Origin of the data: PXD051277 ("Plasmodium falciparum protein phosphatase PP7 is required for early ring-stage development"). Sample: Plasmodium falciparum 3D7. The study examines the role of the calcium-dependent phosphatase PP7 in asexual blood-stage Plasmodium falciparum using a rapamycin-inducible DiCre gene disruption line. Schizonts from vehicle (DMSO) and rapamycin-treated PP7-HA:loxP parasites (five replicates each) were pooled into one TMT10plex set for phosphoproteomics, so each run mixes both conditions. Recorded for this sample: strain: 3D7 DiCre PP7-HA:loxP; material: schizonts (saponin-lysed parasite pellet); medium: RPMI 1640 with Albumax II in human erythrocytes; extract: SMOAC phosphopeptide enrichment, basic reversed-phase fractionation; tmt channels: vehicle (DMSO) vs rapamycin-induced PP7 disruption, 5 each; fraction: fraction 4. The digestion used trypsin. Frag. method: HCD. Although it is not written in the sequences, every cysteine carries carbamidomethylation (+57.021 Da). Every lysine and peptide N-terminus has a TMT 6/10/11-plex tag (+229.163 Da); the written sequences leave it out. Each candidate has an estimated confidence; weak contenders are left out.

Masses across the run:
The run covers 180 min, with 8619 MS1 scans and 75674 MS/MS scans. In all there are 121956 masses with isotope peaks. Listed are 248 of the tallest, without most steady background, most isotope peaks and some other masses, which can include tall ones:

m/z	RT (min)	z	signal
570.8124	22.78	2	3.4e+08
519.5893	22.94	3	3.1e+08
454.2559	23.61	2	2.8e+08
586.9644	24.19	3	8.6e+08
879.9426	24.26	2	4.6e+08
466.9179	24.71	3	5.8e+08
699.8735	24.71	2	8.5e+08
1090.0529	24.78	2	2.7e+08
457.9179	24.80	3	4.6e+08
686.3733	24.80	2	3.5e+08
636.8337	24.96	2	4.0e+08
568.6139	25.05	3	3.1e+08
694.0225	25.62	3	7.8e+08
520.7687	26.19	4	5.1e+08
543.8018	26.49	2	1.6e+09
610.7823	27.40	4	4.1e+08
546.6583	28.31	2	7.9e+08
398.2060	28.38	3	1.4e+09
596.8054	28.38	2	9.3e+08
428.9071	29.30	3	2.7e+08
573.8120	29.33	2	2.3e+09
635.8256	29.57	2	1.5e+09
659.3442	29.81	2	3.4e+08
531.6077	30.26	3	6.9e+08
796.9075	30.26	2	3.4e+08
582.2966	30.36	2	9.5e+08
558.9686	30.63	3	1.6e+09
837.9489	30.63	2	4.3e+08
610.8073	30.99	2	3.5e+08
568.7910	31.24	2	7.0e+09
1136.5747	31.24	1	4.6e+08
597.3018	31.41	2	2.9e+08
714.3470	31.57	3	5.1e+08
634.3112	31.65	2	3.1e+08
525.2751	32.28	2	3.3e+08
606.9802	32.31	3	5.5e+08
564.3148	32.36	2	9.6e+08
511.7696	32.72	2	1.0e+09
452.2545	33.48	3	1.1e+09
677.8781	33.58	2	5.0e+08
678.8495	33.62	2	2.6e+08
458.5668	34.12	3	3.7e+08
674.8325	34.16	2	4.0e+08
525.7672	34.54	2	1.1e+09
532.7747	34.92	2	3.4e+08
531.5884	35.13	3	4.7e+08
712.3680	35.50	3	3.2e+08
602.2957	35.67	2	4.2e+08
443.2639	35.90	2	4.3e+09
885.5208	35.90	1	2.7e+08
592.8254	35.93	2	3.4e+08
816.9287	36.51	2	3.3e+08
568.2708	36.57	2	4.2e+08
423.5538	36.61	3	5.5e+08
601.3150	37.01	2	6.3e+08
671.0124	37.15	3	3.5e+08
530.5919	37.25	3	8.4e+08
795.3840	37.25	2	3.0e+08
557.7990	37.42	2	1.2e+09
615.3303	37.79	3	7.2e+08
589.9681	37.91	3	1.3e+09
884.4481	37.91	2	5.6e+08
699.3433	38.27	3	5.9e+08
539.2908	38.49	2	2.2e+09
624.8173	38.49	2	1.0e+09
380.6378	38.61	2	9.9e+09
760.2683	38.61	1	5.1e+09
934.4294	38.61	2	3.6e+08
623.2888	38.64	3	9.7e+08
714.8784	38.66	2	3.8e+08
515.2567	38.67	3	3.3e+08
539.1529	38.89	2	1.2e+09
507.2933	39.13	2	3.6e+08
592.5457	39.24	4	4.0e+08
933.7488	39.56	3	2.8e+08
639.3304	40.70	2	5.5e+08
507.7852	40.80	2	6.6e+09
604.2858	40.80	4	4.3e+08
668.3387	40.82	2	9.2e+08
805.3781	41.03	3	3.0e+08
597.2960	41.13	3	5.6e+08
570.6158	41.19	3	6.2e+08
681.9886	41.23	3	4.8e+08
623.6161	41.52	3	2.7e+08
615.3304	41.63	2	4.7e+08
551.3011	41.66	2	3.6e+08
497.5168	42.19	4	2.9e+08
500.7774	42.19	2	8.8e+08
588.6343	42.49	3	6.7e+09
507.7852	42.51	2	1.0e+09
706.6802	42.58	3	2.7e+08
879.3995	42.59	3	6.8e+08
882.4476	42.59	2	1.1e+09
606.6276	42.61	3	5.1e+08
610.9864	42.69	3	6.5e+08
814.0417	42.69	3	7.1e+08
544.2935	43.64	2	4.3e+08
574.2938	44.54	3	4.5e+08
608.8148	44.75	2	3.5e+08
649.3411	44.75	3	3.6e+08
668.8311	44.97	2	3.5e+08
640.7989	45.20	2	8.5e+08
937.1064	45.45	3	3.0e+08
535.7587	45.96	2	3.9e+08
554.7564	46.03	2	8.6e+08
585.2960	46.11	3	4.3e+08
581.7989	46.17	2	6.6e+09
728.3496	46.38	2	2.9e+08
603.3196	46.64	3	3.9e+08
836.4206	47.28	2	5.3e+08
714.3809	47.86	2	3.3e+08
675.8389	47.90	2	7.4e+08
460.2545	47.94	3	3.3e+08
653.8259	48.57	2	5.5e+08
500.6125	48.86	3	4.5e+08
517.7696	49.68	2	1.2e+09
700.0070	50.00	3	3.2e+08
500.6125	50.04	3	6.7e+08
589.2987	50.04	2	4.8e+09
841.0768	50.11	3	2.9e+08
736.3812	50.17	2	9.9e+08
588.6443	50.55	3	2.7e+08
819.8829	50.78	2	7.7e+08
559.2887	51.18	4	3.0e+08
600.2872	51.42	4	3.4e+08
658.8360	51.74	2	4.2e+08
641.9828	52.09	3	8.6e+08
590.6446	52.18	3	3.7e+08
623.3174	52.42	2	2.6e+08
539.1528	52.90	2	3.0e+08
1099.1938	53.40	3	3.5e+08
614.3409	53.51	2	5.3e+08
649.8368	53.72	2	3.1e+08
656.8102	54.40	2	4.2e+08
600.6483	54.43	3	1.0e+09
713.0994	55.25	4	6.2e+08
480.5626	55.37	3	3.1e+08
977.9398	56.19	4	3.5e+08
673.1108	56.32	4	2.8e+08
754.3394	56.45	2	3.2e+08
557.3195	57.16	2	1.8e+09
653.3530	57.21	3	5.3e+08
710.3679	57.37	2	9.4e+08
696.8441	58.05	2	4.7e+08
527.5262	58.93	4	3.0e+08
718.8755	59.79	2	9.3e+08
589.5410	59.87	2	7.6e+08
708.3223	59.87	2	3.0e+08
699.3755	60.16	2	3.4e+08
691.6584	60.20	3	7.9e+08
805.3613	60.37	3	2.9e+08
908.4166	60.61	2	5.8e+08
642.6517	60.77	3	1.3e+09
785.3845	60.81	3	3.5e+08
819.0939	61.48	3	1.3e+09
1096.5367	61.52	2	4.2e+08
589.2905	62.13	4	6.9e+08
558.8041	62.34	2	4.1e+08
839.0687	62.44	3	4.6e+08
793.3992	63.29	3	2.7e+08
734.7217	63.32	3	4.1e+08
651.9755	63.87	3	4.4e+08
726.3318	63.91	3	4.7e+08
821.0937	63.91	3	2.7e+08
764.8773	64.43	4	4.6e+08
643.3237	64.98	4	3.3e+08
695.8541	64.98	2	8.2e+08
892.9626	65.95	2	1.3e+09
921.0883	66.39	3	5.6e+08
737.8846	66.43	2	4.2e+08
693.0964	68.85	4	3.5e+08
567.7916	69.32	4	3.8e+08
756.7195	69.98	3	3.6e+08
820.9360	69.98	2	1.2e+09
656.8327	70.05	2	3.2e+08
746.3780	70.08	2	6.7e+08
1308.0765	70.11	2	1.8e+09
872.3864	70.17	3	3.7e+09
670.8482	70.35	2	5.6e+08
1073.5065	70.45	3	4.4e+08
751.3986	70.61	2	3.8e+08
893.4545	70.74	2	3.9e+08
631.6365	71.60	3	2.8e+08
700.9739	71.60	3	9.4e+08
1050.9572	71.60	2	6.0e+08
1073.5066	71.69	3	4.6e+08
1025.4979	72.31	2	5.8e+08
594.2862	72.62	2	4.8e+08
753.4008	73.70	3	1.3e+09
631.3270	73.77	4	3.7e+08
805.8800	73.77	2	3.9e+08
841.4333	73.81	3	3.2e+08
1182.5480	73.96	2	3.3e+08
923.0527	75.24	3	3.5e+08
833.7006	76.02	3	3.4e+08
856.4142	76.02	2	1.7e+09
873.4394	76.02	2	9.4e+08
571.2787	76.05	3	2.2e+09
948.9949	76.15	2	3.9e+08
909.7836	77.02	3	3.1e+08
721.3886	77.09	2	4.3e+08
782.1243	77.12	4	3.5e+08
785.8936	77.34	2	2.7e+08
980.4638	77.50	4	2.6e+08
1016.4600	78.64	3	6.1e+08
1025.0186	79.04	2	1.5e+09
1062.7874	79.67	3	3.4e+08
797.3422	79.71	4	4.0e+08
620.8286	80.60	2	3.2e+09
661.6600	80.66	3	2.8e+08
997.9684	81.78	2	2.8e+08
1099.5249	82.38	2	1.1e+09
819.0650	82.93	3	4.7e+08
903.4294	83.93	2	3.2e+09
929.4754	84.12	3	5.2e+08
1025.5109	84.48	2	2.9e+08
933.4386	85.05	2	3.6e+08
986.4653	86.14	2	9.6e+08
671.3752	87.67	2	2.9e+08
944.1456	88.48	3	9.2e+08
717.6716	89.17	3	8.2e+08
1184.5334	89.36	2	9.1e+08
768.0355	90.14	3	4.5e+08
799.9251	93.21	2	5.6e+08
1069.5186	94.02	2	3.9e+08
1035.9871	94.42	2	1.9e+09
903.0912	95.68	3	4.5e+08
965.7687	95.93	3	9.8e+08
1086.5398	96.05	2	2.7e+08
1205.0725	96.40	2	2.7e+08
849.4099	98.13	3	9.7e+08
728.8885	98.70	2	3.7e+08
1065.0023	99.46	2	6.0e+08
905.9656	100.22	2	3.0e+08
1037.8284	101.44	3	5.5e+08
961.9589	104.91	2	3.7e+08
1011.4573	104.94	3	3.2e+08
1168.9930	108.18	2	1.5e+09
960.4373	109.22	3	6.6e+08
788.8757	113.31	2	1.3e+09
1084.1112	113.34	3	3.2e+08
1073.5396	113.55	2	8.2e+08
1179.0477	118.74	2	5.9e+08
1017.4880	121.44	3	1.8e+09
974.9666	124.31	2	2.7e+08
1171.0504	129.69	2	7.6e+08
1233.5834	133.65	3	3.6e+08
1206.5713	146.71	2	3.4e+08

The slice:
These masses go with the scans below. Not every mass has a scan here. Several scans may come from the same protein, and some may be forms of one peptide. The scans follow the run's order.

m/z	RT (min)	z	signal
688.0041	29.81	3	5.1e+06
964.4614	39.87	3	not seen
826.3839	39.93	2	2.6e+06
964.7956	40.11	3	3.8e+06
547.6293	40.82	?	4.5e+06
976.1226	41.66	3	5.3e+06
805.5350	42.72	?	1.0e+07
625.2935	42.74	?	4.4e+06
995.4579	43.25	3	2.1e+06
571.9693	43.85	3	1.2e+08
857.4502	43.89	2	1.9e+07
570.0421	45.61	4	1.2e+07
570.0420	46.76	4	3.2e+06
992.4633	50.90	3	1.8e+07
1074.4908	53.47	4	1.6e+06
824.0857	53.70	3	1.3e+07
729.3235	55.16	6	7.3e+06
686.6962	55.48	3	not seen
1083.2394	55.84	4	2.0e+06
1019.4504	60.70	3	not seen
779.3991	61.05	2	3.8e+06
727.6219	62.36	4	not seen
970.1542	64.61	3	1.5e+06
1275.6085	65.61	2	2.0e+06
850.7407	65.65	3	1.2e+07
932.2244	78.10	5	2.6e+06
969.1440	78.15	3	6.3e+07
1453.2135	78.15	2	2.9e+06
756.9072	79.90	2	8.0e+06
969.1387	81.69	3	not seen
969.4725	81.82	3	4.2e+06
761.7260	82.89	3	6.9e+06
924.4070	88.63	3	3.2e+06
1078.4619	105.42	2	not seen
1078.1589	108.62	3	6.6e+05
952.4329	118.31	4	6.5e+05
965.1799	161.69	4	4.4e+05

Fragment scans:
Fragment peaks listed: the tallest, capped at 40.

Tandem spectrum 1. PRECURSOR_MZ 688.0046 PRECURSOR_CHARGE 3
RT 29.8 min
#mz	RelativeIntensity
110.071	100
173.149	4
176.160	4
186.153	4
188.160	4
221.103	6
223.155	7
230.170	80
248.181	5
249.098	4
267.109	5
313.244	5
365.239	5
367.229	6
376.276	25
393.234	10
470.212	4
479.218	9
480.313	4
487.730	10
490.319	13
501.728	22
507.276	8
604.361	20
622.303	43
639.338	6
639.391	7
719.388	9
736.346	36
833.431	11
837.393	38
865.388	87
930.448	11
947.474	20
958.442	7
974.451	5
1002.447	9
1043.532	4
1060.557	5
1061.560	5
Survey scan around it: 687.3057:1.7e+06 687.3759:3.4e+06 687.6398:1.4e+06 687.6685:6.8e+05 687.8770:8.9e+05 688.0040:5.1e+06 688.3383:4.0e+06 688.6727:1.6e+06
Peaks accounted for:
376.276 y1
490.319 y2
604.361 y3
719.388 y4
833.431 y5
947.474 y6
1060.557 y7
393.234 b1
507.276 b2
622.303 b3
736.346 b4
865.388 b5
1002.447 b6
501.728 b6(2+)
930.448 y6-NH3
1043.532 y7-NH3
365.239 a1
837.393 a5
974.451 a6
249.098 internal EH-H2O
267.109 internal EH
110.071 Imm-H
230.170 intact tag
1061.560 y7 M+1
Sequence: YNDNEHINNDNNK
Reliability: near certain

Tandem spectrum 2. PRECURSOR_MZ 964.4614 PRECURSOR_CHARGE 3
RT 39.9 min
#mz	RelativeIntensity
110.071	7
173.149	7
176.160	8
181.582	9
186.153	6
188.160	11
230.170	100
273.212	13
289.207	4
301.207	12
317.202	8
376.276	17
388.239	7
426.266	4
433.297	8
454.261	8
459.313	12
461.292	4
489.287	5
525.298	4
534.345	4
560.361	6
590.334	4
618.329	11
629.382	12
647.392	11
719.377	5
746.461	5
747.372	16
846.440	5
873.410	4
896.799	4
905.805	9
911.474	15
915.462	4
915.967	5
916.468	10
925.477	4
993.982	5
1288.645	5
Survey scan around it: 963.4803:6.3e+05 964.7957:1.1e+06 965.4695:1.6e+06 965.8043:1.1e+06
Peaks accounted for:
376.276 y1
433.297 y2
534.345 y3
317.202 b1
454.261 b2
525.298 b3
289.207 a1
426.266 a2
110.071 Imm-H
230.170 intact tag
Sequence: SHAGEENTGKS[Phospho]YEGEENTGK
Reliability: toss-up
Alternative assignments: SHAGEENT[Phospho]GKSYEGEENTGK [long shot]; SHAGEENTGKSY[Phospho]EGEENTGK [long shot]
Localization is not certain.

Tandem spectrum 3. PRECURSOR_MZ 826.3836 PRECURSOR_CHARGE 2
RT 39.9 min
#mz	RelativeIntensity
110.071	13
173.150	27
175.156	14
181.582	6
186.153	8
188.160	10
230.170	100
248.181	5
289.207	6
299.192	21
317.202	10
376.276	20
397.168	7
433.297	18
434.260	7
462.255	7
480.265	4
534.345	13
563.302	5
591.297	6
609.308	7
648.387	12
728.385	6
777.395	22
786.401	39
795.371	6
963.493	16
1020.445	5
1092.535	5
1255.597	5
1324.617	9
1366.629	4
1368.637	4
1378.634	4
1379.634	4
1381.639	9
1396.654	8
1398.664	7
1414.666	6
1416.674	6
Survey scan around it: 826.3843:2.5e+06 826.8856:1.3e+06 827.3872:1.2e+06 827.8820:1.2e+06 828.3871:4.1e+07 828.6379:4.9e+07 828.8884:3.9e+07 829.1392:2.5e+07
Peaks accounted for:
376.276 y1
433.297 y2
534.345 y3
648.387 y4
963.493 y7
1092.535 y8
1255.597 y9
397.168 b1
462.255 b2-H3PO4
591.297 b3-H3PO4
1020.445 b7-H3PO4
777.395 precursor-H3PO4(2+)
230.170 intact tag
Sequence: S[Phospho]YEGEENTGK
Reliability: near certain

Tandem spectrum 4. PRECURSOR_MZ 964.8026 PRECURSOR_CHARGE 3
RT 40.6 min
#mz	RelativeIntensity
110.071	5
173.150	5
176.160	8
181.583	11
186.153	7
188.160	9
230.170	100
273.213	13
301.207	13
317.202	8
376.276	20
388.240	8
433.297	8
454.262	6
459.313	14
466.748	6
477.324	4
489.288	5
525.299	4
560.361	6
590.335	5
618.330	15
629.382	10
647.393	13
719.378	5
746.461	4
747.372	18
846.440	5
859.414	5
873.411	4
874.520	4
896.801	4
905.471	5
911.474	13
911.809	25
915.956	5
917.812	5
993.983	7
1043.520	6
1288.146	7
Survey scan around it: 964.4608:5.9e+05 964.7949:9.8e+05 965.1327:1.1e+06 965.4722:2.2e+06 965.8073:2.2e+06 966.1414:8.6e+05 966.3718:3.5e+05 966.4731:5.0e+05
Peaks accounted for:
376.276 y1
433.297 y2
317.202 b1
454.262 b2
525.299 b3
915.956 b13-H3PO4(2+)
110.071 Imm-H
230.170 intact tag
Sequence: SHAGEENTGKS[Phospho]YEGEENTGK picked at isotope +1
Reliability: long shot
Alternative assignments: SHAGEENT[Phospho]GKSYEGEENTGK picked at isotope +1 [long shot]; SHAGEENTGKSY[Phospho]EGEENTGK picked at isotope +1 [long shot]
Localization is not certain.

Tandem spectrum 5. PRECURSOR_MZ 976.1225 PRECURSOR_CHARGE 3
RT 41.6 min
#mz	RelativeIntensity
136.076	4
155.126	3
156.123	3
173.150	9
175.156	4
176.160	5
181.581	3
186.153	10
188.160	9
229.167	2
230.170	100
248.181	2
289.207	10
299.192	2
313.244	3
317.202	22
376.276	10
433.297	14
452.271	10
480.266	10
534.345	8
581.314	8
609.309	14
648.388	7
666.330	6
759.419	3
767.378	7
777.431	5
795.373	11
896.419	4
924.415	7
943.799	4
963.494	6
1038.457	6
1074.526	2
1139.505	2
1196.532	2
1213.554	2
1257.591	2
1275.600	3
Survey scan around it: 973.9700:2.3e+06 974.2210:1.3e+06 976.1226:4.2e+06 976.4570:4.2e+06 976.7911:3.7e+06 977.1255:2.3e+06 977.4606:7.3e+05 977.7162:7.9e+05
Against scan 3, this peptide measures about 1274.59 Da heavier. The peaks in common include scan 3's y1, y2, y3, y4 and y7.
Peaks accounted for:
376.276 y1
433.297 y2
534.345 y3
648.388 y4
777.431 y5
963.494 y7
317.202 b1
480.266 b2
609.309 b3
666.330 b4
795.373 b5
924.415 b6
1038.457 b7
1139.505 b8
1196.532 b9
759.419 y5-H2O
1074.526 y8-H2O
1275.600 y10-H3PO4
289.207 a1
452.271 a2
581.314 a3
767.378 a5
896.419 a6
136.076 Imm-Y
230.170 intact tag
Sequence: SYEGEENTGKS[Phospho]NEGEENTGK
Reliability: near certain

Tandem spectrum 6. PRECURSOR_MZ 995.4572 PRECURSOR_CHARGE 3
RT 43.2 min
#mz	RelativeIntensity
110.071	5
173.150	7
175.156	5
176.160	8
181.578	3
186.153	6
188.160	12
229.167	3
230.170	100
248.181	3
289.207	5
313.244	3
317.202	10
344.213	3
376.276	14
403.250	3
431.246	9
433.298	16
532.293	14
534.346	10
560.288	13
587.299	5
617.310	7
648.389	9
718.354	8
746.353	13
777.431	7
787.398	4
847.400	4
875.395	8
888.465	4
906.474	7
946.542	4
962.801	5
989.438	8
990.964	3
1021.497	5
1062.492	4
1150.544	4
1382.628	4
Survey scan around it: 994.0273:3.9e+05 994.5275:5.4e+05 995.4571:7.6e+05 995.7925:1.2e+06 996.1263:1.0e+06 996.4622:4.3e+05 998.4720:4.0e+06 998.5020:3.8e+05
Peaks accounted for:
376.276 y1
433.298 y2
534.346 y3
648.389 y4
777.431 y5
906.474 y6
1021.497 y7
1150.544 y8
317.202 b1
431.246 b2
560.288 b3
617.310 b4
746.353 b5
875.395 b6
989.438 b7
888.465 y6-H2O
1382.628 y10-H3PO4
787.398 b11-H3PO4(2+)
990.964 b14-H3PO4(2+)
289.207 a1
403.250 a2
532.293 a3
718.354 a5
847.400 a6
962.801 precursor-H3PO4(3+)
230.170 intact tag
Sequence: SNEGEENTGKS[Phospho]YEDEENTGK
Reliability: very likely
Alternative assignments: SNEGEENT[Phospho]GKSYEDEENTGK [long shot]
Localization is not certain.

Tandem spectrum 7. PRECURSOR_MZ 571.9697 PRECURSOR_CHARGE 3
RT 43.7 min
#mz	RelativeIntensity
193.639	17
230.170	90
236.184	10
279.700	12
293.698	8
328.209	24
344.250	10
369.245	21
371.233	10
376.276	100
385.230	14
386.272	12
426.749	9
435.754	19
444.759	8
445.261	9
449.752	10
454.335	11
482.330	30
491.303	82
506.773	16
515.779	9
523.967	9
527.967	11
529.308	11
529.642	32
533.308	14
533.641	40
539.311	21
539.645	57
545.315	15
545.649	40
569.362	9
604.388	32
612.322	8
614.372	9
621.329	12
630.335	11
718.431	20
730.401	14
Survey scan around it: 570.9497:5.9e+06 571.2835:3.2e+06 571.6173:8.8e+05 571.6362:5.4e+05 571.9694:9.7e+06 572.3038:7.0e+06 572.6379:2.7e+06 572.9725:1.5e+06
Peaks accounted for:
376.276 y1
491.303 y2
604.388 y3
718.431 y4
386.272 b1
193.639 b1(2+)
293.698 b3(2+)
482.330 b2-NH3
569.362 b3-NH3
328.209 b4-H3PO4(2+)
385.230 b5-H3PO4(2+)
449.752 b6-H3PO4(2+)
506.773 b7-H3PO4(2+)
539.311 precursor-H3PO4(3+)
230.170 intact tag
Sequence: RISS[Phospho]NENLDK
Reliability: near certain

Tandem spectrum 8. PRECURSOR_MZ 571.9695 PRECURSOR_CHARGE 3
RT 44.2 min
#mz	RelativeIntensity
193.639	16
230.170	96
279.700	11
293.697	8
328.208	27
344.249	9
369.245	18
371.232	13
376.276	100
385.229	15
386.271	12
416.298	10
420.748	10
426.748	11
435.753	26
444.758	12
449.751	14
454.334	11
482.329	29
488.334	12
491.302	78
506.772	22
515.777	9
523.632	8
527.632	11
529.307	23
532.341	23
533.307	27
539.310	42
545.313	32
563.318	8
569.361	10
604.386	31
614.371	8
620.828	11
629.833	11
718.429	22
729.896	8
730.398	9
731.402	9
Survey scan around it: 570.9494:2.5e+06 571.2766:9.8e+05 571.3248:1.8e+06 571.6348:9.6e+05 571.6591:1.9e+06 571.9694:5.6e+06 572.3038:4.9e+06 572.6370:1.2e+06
The same precursor as scan 7. Recurring here: that scan's b1, b1(2+), b3(2+), y1, y2, y3 and y4.
Peaks accounted for:
376.276 y1
491.302 y2
604.386 y3
718.429 y4
386.271 b1
193.639 b1(2+)
293.697 b3(2+)
515.777 y7-H3PO4(2+)
482.329 b2-NH3
569.361 b3-NH3
328.208 b4-H3PO4(2+)
385.229 b5-H3PO4(2+)
449.751 b6-H3PO4(2+)
506.772 b7-H3PO4(2+)
563.318 b8-H3PO4(2+)
620.828 b9-H3PO4(2+)
539.310 precursor-H3PO4(3+)
230.170 intact tag
Sequence: RISS[Phospho]NENLDK
Reliability: near certain

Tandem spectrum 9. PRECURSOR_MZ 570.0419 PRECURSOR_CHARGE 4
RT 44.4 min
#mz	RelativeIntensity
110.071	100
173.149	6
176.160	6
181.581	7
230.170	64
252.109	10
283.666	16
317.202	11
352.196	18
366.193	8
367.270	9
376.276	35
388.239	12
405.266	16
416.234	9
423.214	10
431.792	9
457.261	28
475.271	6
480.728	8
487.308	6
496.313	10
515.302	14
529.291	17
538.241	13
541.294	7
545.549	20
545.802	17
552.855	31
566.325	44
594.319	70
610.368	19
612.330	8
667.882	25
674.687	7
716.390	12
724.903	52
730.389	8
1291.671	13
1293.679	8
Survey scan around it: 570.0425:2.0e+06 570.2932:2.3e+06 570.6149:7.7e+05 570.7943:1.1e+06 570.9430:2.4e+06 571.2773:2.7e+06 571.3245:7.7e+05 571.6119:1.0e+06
Peaks accounted for:
376.276 y1
367.270 y2(2+)
431.792 y3(2+)
496.313 y4(2+)
552.855 y5(2+)
610.368 y6(2+)
667.882 y7(2+)
724.903 y8(2+)
529.291 y9(3+)
317.202 b1
388.239 b2
487.308 y4-H2O(2+)
716.390 y8-NH3(2+)
457.261 b3-H3PO4
594.319 b4-H3PO4
366.193 b5-H3PO4(2+)
423.214 b6-H3PO4(2+)
480.728 b7-H3PO4(2+)
538.241 b8-H3PO4(2+)
545.549 precursor-H3PO4(4+)
252.109 internal HN
110.071 Imm-H
230.170 intact tag
545.802 precursor-H3PO4(4+) M+1
Sequence: SAS[Phospho]HHNDDLEEKK
Reliability: near certain

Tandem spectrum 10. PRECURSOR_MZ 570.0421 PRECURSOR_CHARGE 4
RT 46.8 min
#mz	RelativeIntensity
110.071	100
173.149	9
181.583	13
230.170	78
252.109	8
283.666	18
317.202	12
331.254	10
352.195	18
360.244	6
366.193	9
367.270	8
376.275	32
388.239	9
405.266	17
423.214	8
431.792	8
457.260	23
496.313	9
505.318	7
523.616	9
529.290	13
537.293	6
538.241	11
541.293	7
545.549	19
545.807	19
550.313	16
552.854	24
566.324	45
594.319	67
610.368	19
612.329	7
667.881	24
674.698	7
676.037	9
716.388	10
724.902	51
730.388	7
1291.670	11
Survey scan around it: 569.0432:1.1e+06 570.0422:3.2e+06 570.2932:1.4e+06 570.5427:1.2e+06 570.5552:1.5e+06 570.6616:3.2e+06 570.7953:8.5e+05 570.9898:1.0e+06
The same precursor as scan 9, but 2 min later. Recurring here: scan 9's y2(2+), y3(2+), y4(2+), y5(2+), y6(2+), y7(2+), y8(2+) and y9(3+).
Peaks accounted for:
376.275 y1
367.270 y2(2+)
431.792 y3(2+)
496.313 y4(2+)
552.854 y5(2+)
610.368 y6(2+)
667.881 y7(2+)
724.902 y8(2+)
529.290 y9(3+)
317.202 b1
388.239 b2
716.388 y8-NH3(2+)
457.260 b3-H3PO4
594.319 b4-H3PO4
366.193 b5-H3PO4(2+)
423.214 b6-H3PO4(2+)
538.241 b8-H3PO4(2+)
360.244 a2
545.549 precursor-H3PO4(4+)
252.109 internal HN
110.071 Imm-H
230.170 intact tag
Sequence: SAS[Phospho]HHNDDLEEKK
Reliability: near certain

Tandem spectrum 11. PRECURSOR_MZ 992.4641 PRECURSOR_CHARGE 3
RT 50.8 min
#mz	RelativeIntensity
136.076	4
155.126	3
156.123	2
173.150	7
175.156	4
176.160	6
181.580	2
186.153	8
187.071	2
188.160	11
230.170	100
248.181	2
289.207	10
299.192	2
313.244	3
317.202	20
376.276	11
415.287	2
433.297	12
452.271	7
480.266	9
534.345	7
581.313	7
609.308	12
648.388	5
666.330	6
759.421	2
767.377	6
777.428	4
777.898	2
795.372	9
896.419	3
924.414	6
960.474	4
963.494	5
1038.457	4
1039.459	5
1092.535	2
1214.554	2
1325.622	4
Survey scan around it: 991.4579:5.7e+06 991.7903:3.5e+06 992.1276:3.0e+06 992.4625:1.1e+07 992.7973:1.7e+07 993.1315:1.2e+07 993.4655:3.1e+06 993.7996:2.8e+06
Peaks accounted for:
376.276 y1
433.297 y2
534.345 y3
648.388 y4
777.428 y5
963.494 y7
1092.535 y8
317.202 b1
480.266 b2
609.308 b3
666.330 b4
795.372 b5
924.414 b6
1038.457 b7
415.287 y2-H2O
759.421 y5-H2O
289.207 a1
452.271 a2
581.313 a3
767.377 a5
896.419 a6
187.071 internal EG
136.076 Imm-Y
230.170 intact tag
1039.459 b7 M+1
Sequence: SYEGEENTGKS[Phospho]YEGEENTGK
Reliability: toss-up
Alternative assignments: SYEGEENTGKSY[Phospho]EGEENTGK [long shot]; SYEGEENT[Phospho]GKSYEGEENTGK [long shot]
Localization is not certain.

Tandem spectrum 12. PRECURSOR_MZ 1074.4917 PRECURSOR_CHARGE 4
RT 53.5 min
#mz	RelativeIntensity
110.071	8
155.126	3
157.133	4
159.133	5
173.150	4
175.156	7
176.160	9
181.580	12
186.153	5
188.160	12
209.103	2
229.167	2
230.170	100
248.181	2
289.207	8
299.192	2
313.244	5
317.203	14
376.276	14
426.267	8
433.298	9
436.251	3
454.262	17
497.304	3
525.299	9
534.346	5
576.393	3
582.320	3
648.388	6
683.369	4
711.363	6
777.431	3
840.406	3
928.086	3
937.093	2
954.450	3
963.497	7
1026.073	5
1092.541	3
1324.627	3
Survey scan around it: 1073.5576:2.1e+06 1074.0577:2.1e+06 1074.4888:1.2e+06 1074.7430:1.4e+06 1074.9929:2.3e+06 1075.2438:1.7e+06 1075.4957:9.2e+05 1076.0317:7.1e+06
Peaks accounted for:
376.276 y1
433.298 y2
534.346 y3
648.388 y4
777.431 y5
963.497 y7
1092.541 y8
317.203 b1
454.262 b2
525.299 b3
582.320 b4
711.363 b5
840.406 b6
954.450 b7
1324.627 y10-H3PO4
436.251 b2-H2O
289.207 a1
426.267 a2
497.304 a3
683.369 a5
209.103 internal HA
110.071 Imm-H
230.170 intact tag
Sequence: SHAGEENTGKS[Phospho]YEGEENTGKS[Phospho]YEGEENTGK
Reliability: long shot
Alternative assignments: SHAGEENT[Phospho]GKSYEGEENTGKS[Phospho]YEGEENTGK [long shot]; SHAGEENTGKSYEGEENT[Phospho]GKS[Phospho]YEGEENTGK [long shot]; SHAGEENTGKSY[Phospho]EGEENTGKS[Phospho]YEGEENTGK [long shot]
Localization is not certain.

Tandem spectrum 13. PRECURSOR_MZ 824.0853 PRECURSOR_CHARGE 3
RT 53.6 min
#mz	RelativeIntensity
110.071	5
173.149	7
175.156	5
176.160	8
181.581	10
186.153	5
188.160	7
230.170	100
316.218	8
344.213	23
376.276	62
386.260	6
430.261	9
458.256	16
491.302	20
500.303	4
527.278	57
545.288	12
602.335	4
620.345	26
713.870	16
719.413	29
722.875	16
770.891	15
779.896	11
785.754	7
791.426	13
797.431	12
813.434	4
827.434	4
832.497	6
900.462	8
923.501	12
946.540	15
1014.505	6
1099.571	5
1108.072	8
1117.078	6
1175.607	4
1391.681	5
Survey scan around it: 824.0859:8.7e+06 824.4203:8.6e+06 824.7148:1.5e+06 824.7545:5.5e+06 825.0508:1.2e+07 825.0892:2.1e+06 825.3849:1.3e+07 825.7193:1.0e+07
Peaks accounted for:
376.276 y1
491.302 y2
620.345 y3
719.413 y4
832.497 y5
946.540 y6
1175.607 y8
1391.681 y10
923.501 y12(2+)
344.213 b1
458.256 b2
602.335 y3-H2O
527.278 b3-H3PO4
713.870 b9-H3PO4(2+)
770.891 b10-H3PO4(2+)
827.434 b11-H3PO4(2+)
316.218 a1
430.261 a2
791.426 precursor-H3PO4(3+)
900.462 internal PKSEND
230.170 intact tag
Sequence: NNS[Phospho]PKSENDNIVEDK
Reliability: very likely
Alternative assignments: NNSPKS[Phospho]ENDNIVEDK [long shot]
Localization is not certain.

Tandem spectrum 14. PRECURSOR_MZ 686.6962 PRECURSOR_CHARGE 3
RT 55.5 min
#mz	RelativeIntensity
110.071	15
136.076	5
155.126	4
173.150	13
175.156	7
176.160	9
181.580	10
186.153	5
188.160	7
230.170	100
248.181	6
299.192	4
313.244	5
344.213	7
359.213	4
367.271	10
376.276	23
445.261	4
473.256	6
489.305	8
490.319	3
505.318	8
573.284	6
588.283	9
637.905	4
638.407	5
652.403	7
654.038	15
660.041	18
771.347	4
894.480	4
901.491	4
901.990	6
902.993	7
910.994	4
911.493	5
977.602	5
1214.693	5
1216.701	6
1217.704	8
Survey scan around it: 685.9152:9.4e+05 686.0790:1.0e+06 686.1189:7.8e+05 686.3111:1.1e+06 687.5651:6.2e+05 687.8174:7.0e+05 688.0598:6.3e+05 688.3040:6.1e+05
Peaks accounted for:
376.276 y1
367.271 y2(2+)
977.602 y4
489.305 y4(2+)
652.403 y7(2+)
771.347 b5-H3PO4
654.038 precursor-H3PO4(3+)
230.170 intact tag
Sequence: S[Phospho]ENDNIVEDKK
Reliability: near certain

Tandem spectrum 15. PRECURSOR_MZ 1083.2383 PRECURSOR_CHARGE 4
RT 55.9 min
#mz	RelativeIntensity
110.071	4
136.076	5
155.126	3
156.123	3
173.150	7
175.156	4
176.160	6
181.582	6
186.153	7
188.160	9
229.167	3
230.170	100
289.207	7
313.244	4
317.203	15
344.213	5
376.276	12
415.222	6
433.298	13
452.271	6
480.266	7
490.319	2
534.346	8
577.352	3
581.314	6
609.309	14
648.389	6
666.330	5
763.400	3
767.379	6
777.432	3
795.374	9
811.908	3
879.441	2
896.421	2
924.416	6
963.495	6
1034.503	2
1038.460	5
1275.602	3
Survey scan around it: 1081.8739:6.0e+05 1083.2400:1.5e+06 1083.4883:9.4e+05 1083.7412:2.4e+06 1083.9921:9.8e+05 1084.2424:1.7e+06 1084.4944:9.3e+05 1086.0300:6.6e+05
Peaks accounted for:
376.276 y1
433.298 y2
534.346 y3
648.389 y4
777.432 y5
963.495 y7
317.203 b1
480.266 b2
609.309 b3
666.330 b4
795.374 b5
924.416 b6
1038.460 b7
1275.602 y10-H3PO4
811.908 b11-H3PO4(2+)
289.207 a1
452.271 a2
581.314 a3
767.379 a5
896.421 a6
136.076 Imm-Y
230.170 intact tag
Sequence: SYEGEENTGKS[Phospho]YEGEENTGKS[Phospho]NEGEENTGK
Reliability: toss-up
Alternative assignments: SYEGEENT[Phospho]GKSYEGEENTGKS[Phospho]NEGEENTGK [long shot]; SYEGEENTGKS[Phospho]YEGEENT[Phospho]GKSNEGEENTGK [long shot]; SYEGEENTGKS[Phospho]Y[Phospho]EGEENTGKSNEGEENTGK [long shot]
Localization is not certain.

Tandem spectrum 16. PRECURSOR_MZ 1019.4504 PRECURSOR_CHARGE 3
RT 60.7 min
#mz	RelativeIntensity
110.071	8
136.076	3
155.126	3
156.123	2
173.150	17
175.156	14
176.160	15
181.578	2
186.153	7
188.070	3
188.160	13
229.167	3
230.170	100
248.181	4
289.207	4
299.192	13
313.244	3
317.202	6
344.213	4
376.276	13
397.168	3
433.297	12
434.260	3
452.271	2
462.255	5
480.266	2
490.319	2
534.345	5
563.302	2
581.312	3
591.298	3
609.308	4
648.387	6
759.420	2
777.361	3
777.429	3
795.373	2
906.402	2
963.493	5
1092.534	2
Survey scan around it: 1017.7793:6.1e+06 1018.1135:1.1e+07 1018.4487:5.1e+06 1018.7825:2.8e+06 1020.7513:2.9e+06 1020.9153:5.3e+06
Peaks accounted for:
376.276 y1
433.297 y2
534.345 y3
648.387 y4
777.429 y5
963.493 y7
1092.534 y8
317.202 b1
480.266 b2
609.308 b3
795.373 b5
759.420 y5-H2O
462.255 b2-H2O
591.298 b3-H2O
777.361 b5-H2O
906.402 b6-H2O
289.207 a1
452.271 a2
581.312 a3
136.076 Imm-Y
230.170 intact tag
Sequence: SYEGEENT[Phospho]GKS[Phospho]YEGEENTGK picked at isotope +1
Reliability: toss-up
Alternative assignments: SYEGEENT[Phospho]GKSY[Phospho]EGEENTGK picked at isotope +1 [long shot]; SYEGEENTGKS[Phospho]Y[Phospho]EGEENTGK picked at isotope +1 [long shot]; S[Phospho]YEGEENTGKS[Phospho]YEGEENTGK picked at isotope +1 [long shot]
Localization is not certain.

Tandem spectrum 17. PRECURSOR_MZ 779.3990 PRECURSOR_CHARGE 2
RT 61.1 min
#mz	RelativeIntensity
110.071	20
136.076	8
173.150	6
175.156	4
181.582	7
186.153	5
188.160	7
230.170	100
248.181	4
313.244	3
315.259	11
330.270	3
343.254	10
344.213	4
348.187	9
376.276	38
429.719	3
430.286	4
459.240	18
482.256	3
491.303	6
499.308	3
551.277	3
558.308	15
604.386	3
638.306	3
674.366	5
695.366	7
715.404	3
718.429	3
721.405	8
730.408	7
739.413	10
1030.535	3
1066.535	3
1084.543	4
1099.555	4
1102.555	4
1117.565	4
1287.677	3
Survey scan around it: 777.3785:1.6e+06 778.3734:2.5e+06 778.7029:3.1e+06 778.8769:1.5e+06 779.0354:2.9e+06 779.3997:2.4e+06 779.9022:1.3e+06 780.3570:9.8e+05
Relative to scan 8, the neutral mass is about 156.10 Da lighter. The peaks in common include that scan's y1, y2, y3 and y4.
Peaks accounted for:
376.276 y1
491.303 y2
604.386 y3
718.429 y4
343.254 b1
430.286 b2
1030.535 y7-H3PO4
1117.565 y8-H3PO4
499.308 b3-H3PO4
1084.543 b8-H3PO4
315.259 a1
730.408 precursor-H3PO4(2+)
230.170 intact tag
Sequence: ISS[Phospho]NENLDK
Reliability: near certain

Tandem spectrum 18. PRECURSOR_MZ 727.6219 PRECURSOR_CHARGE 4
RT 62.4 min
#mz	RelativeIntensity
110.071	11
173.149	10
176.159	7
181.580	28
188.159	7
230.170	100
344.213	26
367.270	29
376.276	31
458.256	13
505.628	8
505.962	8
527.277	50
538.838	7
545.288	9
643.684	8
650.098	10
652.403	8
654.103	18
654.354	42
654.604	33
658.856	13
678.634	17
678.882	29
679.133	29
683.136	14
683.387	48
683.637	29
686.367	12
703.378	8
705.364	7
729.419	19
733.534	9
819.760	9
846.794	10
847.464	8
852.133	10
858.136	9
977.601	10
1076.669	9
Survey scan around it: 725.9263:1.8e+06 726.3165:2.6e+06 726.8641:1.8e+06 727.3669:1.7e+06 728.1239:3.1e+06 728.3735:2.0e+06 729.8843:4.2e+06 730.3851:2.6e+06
Relative to scan 13, the neutral mass is about 437.22 Da heavier. Recurring here: that scan's b1, b2 and y1.
Peaks accounted for:
376.276 y1
733.534 y2
367.270 y2(2+)
977.601 y4
1076.669 y5
538.838 y5(2+)
652.403 y7(2+)
344.213 b1
458.256 b2
527.277 b3-H3PO4
230.170 intact tag
Sequence: NNS[Phospho]PKS[Phospho]ENDNIVEDKK
Reliability: near certain

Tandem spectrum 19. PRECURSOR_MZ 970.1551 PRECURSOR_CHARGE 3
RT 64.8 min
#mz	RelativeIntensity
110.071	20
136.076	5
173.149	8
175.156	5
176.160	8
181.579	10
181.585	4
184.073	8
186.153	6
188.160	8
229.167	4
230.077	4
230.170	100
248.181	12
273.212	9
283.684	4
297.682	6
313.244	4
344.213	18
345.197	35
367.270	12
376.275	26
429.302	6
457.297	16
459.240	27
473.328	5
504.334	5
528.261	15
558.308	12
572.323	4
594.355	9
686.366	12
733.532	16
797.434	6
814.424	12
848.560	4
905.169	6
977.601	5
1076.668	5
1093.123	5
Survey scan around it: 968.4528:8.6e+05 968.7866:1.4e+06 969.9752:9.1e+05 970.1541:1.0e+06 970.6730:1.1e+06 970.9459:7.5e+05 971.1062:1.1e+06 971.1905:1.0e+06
Against scan 18, this peptide measures about 0.98 Da heavier. The peaks in common include scan 18's y1, y2, y2(2+), y4 and y5. Shifted by that mass: that scan's b1 to 345.197, b2 to 459.240.
Peaks accounted for:
376.275 y1
733.532 y2
367.270 y2(2+)
848.560 y3
977.601 y4
1076.668 y5
345.197 b1
459.240 b2
1093.123 y13-H3PO4(2+)
528.261 b3-H3PO4
230.170 intact tag
Sequence: N[Deamidated]NS[Phospho]PKS[Phospho]ENDNIVEDKK
Reliability: toss-up
Alternative assignments: NN[Deamidated]S[Phospho]PKS[Phospho]ENDNIVEDKK [long shot]

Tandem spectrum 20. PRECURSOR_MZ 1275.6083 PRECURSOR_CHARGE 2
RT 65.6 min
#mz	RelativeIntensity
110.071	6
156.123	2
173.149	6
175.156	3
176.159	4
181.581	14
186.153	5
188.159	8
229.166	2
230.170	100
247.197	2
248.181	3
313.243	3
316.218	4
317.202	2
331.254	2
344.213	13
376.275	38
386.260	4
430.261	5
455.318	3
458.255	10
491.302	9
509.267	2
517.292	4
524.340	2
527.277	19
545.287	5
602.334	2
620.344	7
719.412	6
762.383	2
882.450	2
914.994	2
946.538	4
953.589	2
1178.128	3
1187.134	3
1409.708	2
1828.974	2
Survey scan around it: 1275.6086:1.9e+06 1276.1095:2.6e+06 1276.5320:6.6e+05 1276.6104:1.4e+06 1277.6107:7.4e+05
Relative to scan 13, this peptide measures about 79.97 Da heavier. Shared peaks include that scan's b1, b2, y1, y2, y3, y4 and y6.
Peaks accounted for:
376.275 y1
491.302 y2
620.344 y3
719.412 y4
946.538 y6
344.213 b1
458.255 b2
602.334 y3-H2O
527.277 b3-H3PO4
316.218 a1
430.261 a2
230.170 intact tag
Sequence: NNS[Phospho]PKS[Phospho]ENDNIVEDK
Reliability: near certain

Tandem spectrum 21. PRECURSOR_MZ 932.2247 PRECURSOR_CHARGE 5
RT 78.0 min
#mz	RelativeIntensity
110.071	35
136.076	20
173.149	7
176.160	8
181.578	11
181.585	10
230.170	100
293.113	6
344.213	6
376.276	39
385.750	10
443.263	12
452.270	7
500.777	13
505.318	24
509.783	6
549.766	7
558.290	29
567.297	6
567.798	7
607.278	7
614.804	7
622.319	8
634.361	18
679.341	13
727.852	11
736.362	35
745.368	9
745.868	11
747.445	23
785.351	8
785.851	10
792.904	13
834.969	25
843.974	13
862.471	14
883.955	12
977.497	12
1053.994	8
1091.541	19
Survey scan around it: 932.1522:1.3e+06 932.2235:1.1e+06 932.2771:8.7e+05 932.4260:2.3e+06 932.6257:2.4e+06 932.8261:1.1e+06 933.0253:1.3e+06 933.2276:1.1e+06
Peaks accounted for:
376.276 y1
505.318 y2
634.361 y3
747.445 y4
862.471 y5
977.497 y6
1091.541 y7
614.804 y8(2+)
344.213 b1
549.766 b5(2+)
607.278 b6(2+)
785.351 b9(2+)
385.750 b3-H3PO4(2+)
443.263 b4-H3PO4(2+)
500.777 b5-H3PO4(2+)
558.290 b6-H3PO4(2+)
622.319 b7-H3PO4(2+)
679.341 b8-H3PO4(2+)
736.362 b9-H3PO4(2+)
792.904 b10-H3PO4(2+)
293.113 internal YE
110.071 Imm-H
136.076 Imm-Y
230.170 intact tag
785.851 b9(2+) M+1
Sequence: NKS[Phospho]DDDQNNIYENDIVNKS[Phospho]AS[Phospho]HHNDDLEEK
Reliability: likely
Alternative assignments: NKS[Phospho]DDDQNNIY[Phospho]ENDIVNKS[Phospho]ASHHNDDLEEK [long shot]; NKS[Phospho]DDDQNNIY[Phospho]ENDIVNKSAS[Phospho]HHNDDLEEK [long shot]
Localization is not certain.

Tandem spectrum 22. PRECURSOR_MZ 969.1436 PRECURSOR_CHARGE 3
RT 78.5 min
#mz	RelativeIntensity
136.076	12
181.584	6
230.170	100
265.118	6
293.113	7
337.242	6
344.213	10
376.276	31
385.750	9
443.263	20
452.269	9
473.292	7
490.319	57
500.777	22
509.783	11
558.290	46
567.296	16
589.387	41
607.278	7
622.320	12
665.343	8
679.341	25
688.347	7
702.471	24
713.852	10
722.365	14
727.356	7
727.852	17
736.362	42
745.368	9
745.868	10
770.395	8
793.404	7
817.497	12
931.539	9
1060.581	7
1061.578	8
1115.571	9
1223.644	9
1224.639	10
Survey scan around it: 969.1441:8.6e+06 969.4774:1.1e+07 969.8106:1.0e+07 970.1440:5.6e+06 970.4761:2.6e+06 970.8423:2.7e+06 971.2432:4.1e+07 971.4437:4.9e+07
Peaks accounted for:
376.276 y1
490.319 y2
589.387 y3
702.471 y4
817.497 y5
931.539 y6
1060.581 y7
1223.644 y8
344.213 b1
607.278 b6(2+)
473.292 y2-NH3
385.750 b3-H3PO4(2+)
443.263 b4-H3PO4(2+)
500.777 b5-H3PO4(2+)
1115.571 b6-H3PO4
558.290 b6-H3PO4(2+)
622.320 b7-H3PO4(2+)
679.341 b8-H3PO4(2+)
736.362 b9-H3PO4(2+)
265.118 internal YE-CO
293.113 internal YE
136.076 Imm-Y
230.170 intact tag
1061.578 y7 M+1
1224.639 y8 M+1
Sequence: NKS[Phospho]DDDQNNIYENDIVNK
Reliability: near certain

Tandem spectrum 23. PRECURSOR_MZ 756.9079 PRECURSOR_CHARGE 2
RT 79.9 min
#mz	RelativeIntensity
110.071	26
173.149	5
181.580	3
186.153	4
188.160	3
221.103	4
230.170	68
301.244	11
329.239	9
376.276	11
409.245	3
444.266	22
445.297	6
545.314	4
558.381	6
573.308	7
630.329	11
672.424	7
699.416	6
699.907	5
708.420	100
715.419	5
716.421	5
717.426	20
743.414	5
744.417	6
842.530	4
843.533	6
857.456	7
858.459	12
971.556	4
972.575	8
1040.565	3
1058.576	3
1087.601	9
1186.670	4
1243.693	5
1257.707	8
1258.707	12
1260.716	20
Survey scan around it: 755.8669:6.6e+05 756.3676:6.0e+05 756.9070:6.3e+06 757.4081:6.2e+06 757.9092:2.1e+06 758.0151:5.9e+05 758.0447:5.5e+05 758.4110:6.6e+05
Peaks accounted for:
376.276 y1
329.239 b1
444.266 b2
573.308 b3
630.329 b4
743.414 b5
857.456 b6
445.297 y2-H3PO4
558.381 y3-H3PO4
672.424 y4-H3PO4
842.530 y6-H3PO4
301.244 a1
545.314 a3
715.419 a5
230.170 intact tag
Sequence: VDEGINIS[Phospho]K
Reliability: near certain

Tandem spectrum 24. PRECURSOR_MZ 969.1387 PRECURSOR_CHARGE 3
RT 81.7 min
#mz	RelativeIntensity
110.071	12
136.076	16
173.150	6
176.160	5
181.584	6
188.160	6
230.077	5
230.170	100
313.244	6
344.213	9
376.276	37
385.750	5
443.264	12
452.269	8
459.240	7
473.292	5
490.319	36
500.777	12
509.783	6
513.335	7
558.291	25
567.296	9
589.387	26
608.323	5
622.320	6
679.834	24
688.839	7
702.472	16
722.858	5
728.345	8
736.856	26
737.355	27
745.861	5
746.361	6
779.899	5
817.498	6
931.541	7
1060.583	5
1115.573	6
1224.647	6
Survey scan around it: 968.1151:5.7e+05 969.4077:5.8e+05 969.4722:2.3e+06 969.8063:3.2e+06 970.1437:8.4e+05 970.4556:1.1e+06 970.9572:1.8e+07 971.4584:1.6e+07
Same precursor as scan 22, but 3 min later. The peaks in common include scan 22's b1, y1, y2, y3, y4, y5, y6 and y7.
Peaks accounted for:
376.276 y1
490.319 y2
589.387 y3
702.472 y4
817.498 y5
931.541 y6
1060.583 y7
344.213 b1
473.292 y2-NH3
385.750 b3-H3PO4(2+)
443.264 b4-H3PO4(2+)
500.777 b5-H3PO4(2+)
1115.573 b6-H3PO4
558.291 b6-H3PO4(2+)
622.320 b7-H3PO4(2+)
230.077 internal ND
136.076 Imm-Y
230.170 intact tag
Sequence: NKS[Phospho]DDDQNNIYENDIVNK
Reliability: very likely

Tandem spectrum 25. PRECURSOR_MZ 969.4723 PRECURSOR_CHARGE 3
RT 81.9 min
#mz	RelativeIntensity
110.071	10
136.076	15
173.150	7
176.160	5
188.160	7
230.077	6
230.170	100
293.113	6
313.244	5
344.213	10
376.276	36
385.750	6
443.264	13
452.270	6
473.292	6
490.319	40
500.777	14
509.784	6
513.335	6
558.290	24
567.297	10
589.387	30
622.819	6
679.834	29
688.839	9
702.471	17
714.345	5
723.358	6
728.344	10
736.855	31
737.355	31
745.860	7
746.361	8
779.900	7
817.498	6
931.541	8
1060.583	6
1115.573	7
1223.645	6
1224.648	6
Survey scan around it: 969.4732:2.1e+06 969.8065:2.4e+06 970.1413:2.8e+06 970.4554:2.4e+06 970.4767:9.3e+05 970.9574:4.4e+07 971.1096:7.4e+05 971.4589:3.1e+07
Relative to scan 22, this peptide measures about 0.99 Da heavier. Shared peaks include that scan's y1, y2, y3, y4, y5, y6, y7 and y8.
Peaks accounted for:
376.276 y1
490.319 y2
589.387 y3
702.471 y4
817.498 y5
931.541 y6
1060.583 y7
1223.645 y8
344.213 b1
473.292 y2-NH3
385.750 b3-H3PO4(2+)
443.264 b4-H3PO4(2+)
500.777 b5-H3PO4(2+)
1115.573 b6-H3PO4
558.290 b6-H3PO4(2+)
679.834 b8-H3PO4(2+)
736.855 b9-H3PO4(2+)
230.077 internal N[Deamidated]N
293.113 internal YE
136.076 Imm-Y
230.170 intact tag
737.355 b9-H3PO4(2+) M+1
1224.648 y8 M+1
Sequence: NKS[Phospho]DDDQN[Deamidated]NIYENDIVNK
Reliability: toss-up
Alternative assignments: NKS[Phospho]DDDQ[Deamidated]NNIYENDIVNK [long shot]

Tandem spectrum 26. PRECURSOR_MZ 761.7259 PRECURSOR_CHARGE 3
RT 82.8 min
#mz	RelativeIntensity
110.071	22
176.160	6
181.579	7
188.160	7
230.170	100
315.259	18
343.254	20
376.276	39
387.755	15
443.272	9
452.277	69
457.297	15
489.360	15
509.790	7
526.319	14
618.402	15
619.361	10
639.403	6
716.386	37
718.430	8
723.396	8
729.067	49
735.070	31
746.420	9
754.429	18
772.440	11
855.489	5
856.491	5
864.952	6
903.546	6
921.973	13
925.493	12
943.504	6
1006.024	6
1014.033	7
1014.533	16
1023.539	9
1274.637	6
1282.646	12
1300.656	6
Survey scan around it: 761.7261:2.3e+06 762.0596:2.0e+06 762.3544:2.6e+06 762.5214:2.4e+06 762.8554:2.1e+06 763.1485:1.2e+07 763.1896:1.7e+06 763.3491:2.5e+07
Peaks accounted for:
376.276 y1
489.360 y2
618.402 y3
387.755 y4(2+)
903.546 y5
452.277 y5(2+)
509.790 y6(2+)
716.386 y10(2+)
343.254 b1
457.297 b2
443.272 y5-H2O(2+)
864.952 y13-H3PO4(2+)
921.973 y14-H3PO4(2+)
526.319 b3-H3PO4
639.403 b4-H3PO4
754.429 b5-H3PO4
925.493 b7-H3PO4
1282.646 b10-H3PO4
315.259 a1
729.067 precursor-H3PO4(3+)
230.170 intact tag
Sequence: INS[Phospho]LDGNIEDEREIK
Reliability: near certain

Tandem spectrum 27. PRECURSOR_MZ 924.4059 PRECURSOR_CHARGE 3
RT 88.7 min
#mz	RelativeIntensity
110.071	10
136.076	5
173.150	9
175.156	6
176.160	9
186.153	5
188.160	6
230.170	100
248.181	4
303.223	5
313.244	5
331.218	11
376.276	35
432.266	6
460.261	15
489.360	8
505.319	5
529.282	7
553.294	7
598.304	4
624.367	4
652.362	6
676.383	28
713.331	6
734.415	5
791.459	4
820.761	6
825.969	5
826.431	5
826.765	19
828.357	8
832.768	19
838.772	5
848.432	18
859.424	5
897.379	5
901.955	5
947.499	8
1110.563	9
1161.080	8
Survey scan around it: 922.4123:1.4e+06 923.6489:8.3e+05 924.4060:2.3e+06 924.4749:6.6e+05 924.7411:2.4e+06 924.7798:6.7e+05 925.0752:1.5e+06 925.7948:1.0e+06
Peaks accounted for:
376.276 y1
505.319 y2
676.383 y4
848.432 y6
947.499 y7
1110.563 y8
734.415 y9(2+)
331.218 b1
460.261 b2
529.282 b3-H3PO4
303.223 a1
432.266 a2
136.076 Imm-Y
230.170 intact tag
Sequence: TES[Phospho]S[Phospho]DDS[Phospho]IKYVGDGNEK
Reliability: very likely

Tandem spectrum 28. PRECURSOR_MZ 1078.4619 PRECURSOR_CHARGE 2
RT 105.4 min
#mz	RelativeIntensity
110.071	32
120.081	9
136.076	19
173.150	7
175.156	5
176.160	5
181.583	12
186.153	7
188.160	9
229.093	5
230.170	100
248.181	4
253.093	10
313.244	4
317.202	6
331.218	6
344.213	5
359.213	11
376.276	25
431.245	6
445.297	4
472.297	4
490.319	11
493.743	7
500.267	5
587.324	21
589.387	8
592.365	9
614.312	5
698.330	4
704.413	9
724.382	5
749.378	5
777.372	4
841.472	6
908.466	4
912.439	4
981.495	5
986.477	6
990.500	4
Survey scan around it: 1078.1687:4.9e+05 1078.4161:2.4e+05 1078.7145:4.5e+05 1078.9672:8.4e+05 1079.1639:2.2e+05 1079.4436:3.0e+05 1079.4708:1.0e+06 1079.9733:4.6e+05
Peaks accounted for: none made
Sequence: none found

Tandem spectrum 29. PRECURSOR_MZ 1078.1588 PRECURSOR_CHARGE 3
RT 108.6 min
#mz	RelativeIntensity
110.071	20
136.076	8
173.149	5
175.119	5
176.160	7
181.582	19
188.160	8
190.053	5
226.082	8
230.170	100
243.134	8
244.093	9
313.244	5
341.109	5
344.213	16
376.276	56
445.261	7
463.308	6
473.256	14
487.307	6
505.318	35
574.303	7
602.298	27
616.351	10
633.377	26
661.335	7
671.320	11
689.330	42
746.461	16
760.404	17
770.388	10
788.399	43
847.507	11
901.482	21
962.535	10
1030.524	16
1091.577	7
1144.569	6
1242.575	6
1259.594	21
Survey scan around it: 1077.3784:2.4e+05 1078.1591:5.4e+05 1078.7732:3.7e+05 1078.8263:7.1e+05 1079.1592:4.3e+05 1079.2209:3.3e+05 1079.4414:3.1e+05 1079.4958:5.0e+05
Peaks accounted for:
376.276 y1
505.318 y2
633.377 y3
746.461 y4
847.507 y5
962.535 y6
1091.577 y7
344.213 b1
473.256 b2
602.298 b3
689.330 b4
788.399 b5
901.482 b6
1030.524 b7
1144.569 b8
1259.594 b9
487.307 y2-H2O
616.351 y3-NH3
671.320 b4-H2O
770.388 b5-H2O
1242.575 b9-NH3
445.261 a2
574.303 a3
661.335 a4
760.404 a5
226.082 internal EN-H2O
243.134 internal LE
244.093 internal EN
230.170 intact tag
Sequence: NEESVLENDINENNS[Phospho]MEDTLQEK
Reliability: near certain

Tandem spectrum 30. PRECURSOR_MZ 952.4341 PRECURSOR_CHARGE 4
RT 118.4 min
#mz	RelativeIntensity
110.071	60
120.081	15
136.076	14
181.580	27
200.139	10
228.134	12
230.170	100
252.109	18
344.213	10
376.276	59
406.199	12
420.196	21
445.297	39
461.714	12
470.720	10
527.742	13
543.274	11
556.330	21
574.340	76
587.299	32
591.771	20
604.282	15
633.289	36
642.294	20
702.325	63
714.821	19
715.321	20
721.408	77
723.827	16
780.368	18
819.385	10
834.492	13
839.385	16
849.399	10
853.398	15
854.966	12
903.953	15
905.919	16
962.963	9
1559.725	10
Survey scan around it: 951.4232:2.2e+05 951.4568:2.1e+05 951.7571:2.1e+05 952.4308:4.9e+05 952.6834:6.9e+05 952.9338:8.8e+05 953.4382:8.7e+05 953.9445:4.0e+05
Peaks accounted for:
376.276 y1
543.274 y2
819.385 y4
587.299 b3
702.325 b4
839.385 b5
420.196 b5(2+)
470.720 b6(2+)
527.742 b7(2+)
591.771 b8(2+)
642.294 b9(2+)
723.827 b10(2+)
1559.725 b11
780.368 b11(2+)
905.919 b13(2+)
604.282 b13(3+)
445.297 y2-H3PO4
574.340 y3-H3PO4
721.408 y4-H3PO4
834.492 y5-H3PO4
461.714 b6-H2O(2+)
633.289 b9-H2O(2+)
714.821 b10-H2O(2+)
200.139 internal NI-CO
228.134 internal NI
252.109 internal HN
110.071 Imm-H
120.081 Imm-F
136.076 Imm-Y
230.170 intact tag
715.321 b10-H2O(2+) M+1
Sequence: QNDDHTNQTYIHNINNLDDVS[Phospho]NLFES[Phospho]K
Reliability: near certain

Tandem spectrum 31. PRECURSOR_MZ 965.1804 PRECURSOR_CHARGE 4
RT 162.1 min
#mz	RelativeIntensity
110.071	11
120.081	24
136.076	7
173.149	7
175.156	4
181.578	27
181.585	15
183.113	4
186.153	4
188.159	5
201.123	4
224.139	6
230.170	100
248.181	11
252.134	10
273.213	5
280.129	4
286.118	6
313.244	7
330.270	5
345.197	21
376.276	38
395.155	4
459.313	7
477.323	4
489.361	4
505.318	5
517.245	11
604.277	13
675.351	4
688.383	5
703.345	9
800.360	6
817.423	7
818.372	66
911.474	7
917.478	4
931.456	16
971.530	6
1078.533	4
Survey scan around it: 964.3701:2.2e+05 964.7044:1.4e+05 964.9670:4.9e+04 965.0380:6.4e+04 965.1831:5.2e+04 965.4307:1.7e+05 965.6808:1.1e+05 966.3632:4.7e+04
Peaks accounted for: none made
Sequence: unidentified

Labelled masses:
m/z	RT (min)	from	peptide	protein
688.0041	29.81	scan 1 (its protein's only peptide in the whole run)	YNDNEHINNDNNK	Repressor of RNA polymerase III transcription MAF1 (Q8I1S2) (rests on one peptide)
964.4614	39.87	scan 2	SHAGEENTGKS[Phospho]YEGEENTGK (site uncertain)	Pinin/SDK/MemA domain-containing protein, putative (Q8IEG8)
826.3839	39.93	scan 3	S[Phospho]YEGEENTGK	Pinin/SDK/MemA domain-containing protein, putative (Q8IEG8)
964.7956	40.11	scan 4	SHAGEENTGKS[Phospho]YEGEENTGK picked at isotope +1 (only a guess)	Pinin/SDK/MemA domain-containing protein, putative (Q8IEG8), if the peptide is right
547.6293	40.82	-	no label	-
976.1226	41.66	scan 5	SYEGEENTGKS[Phospho]NEGEENTGK	Pinin/SDK/MemA domain-containing protein, putative (Q8IEG8)
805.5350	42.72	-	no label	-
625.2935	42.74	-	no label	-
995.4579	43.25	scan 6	SNEGEENTGKS[Phospho]YEDEENTGK (site uncertain)	Pinin/SDK/MemA domain-containing protein, putative (Q8IEG8)
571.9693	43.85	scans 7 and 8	RISS[Phospho]NENLDK	Pinin/SDK/MemA domain-containing protein, putative (Q8IEG8)
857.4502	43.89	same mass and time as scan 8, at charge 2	RISS[Phospho]NENLDK	Pinin/SDK/MemA domain-containing protein, putative (Q8IEG8)
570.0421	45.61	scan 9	SAS[Phospho]HHNDDLEEKK	Pinin/SDK/MemA domain-containing protein, putative (Q8IEG8)
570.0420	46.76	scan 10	SAS[Phospho]HHNDDLEEKK	Pinin/SDK/MemA domain-containing protein, putative (Q8IEG8)
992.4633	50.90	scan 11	SYEGEENTGKS[Phospho]YEGEENTGK (site uncertain)	Pinin/SDK/MemA domain-containing protein, putative (Q8IEG8)
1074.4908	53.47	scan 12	SHAGEENTGKS[Phospho]YEGEENTGKS[Phospho]YEGEENTGK (only a guess)	Pinin/SDK/MemA domain-containing protein, putative (Q8IEG8), if the peptide is right
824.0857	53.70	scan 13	NNS[Phospho]PKSENDNIVEDK (site uncertain)	Pinin/SDK/MemA domain-containing protein, putative (Q8IEG8)
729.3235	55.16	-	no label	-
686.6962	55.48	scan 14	S[Phospho]ENDNIVEDKK	Pinin/SDK/MemA domain-containing protein, putative (Q8IEG8)
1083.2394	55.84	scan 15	SYEGEENTGKS[Phospho]YEGEENTGKS[Phospho]NEGEENTGK (only a guess)	Pinin/SDK/MemA domain-containing protein, putative (Q8IEG8), if the peptide is right
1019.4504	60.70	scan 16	SYEGEENT[Phospho]GKS[Phospho]YEGEENTGK picked at isotope +1 (site uncertain)	Pinin/SDK/MemA domain-containing protein, putative (Q8IEG8)
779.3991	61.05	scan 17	ISS[Phospho]NENLDK	Pinin/SDK/MemA domain-containing protein, putative (Q8IEG8)
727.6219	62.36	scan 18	NNS[Phospho]PKS[Phospho]ENDNIVEDKK	Pinin/SDK/MemA domain-containing protein, putative (Q8IEG8)
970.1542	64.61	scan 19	N[Deamidated]NS[Phospho]PKS[Phospho]ENDNIVEDKK (uncertain)	Pinin/SDK/MemA domain-containing protein, putative (Q8IEG8)
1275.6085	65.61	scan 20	NNS[Phospho]PKS[Phospho]ENDNIVEDK	Pinin/SDK/MemA domain-containing protein, putative (Q8IEG8)
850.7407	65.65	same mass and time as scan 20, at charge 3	NNS[Phospho]PKS[Phospho]ENDNIVEDK	Pinin/SDK/MemA domain-containing protein, putative (Q8IEG8)
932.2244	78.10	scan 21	NKS[Phospho]DDDQNNIYENDIVNKS[Phospho]AS[Phospho]HHNDDLEEK (site uncertain)	Pinin/SDK/MemA domain-containing protein, putative (Q8IEG8)
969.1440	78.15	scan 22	NKS[Phospho]DDDQNNIYENDIVNK	Pinin/SDK/MemA domain-containing protein, putative (Q8IEG8)
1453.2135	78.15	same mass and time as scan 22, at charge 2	NKS[Phospho]DDDQNNIYENDIVNK	Pinin/SDK/MemA domain-containing protein, putative (Q8IEG8)
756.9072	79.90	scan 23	VDEGINIS[Phospho]K	Uncharacterized protein (A0A146LZZ4)
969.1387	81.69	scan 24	NKS[Phospho]DDDQNNIYENDIVNK	Pinin/SDK/MemA domain-containing protein, putative (Q8IEG8)
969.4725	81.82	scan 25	NKS[Phospho]DDDQN[Deamidated]NIYENDIVNK (uncertain)	Pinin/SDK/MemA domain-containing protein, putative (Q8IEG8)
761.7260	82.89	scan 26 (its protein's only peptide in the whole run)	INS[Phospho]LDGNIEDEREIK	Uncharacterized protein (A0A5K1K9E3) (rests on one peptide)
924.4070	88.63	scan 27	TES[Phospho]S[Phospho]DDS[Phospho]IKYVGDGNEK	Pinin/SDK/MemA domain-containing protein, putative (Q8IEG8)
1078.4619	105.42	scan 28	no label	-
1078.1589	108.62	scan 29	NEESVLENDINENNS[Phospho]MEDTLQEK	Pinin/SDK/MemA domain-containing protein, putative (Q8IEG8)
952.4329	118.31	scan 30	QNDDHTNQTYIHNINNLDDVS[Phospho]NLFES[Phospho]K	Uncharacterized protein (A0A146LZZ4)
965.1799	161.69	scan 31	no label	-

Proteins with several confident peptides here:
- Scans 2, 3, 5, 6, 7, 8, 9, 10, 11, 13, 14, 16, 17, 18, 19, 20, 21, 22, 24, 25, 27 and 29: 15 peptides of Pinin/SDK/MemA domain-containing protein, putative (PF3D7_1314700, Q8IEG8). These scans cover residues 55-64, 256-286, 317-332, 357-379, 402-418, 447-476 and 487-516 of its 554 residues. Scans 4, 12 and 15 may belong here too.
- Scans 23 and 30: 2 peptides of Uncharacterized protein (PF3D7_0420600, A0A146LZZ4). These scans cover residues 176-184 and 476-502 of its 593 residues.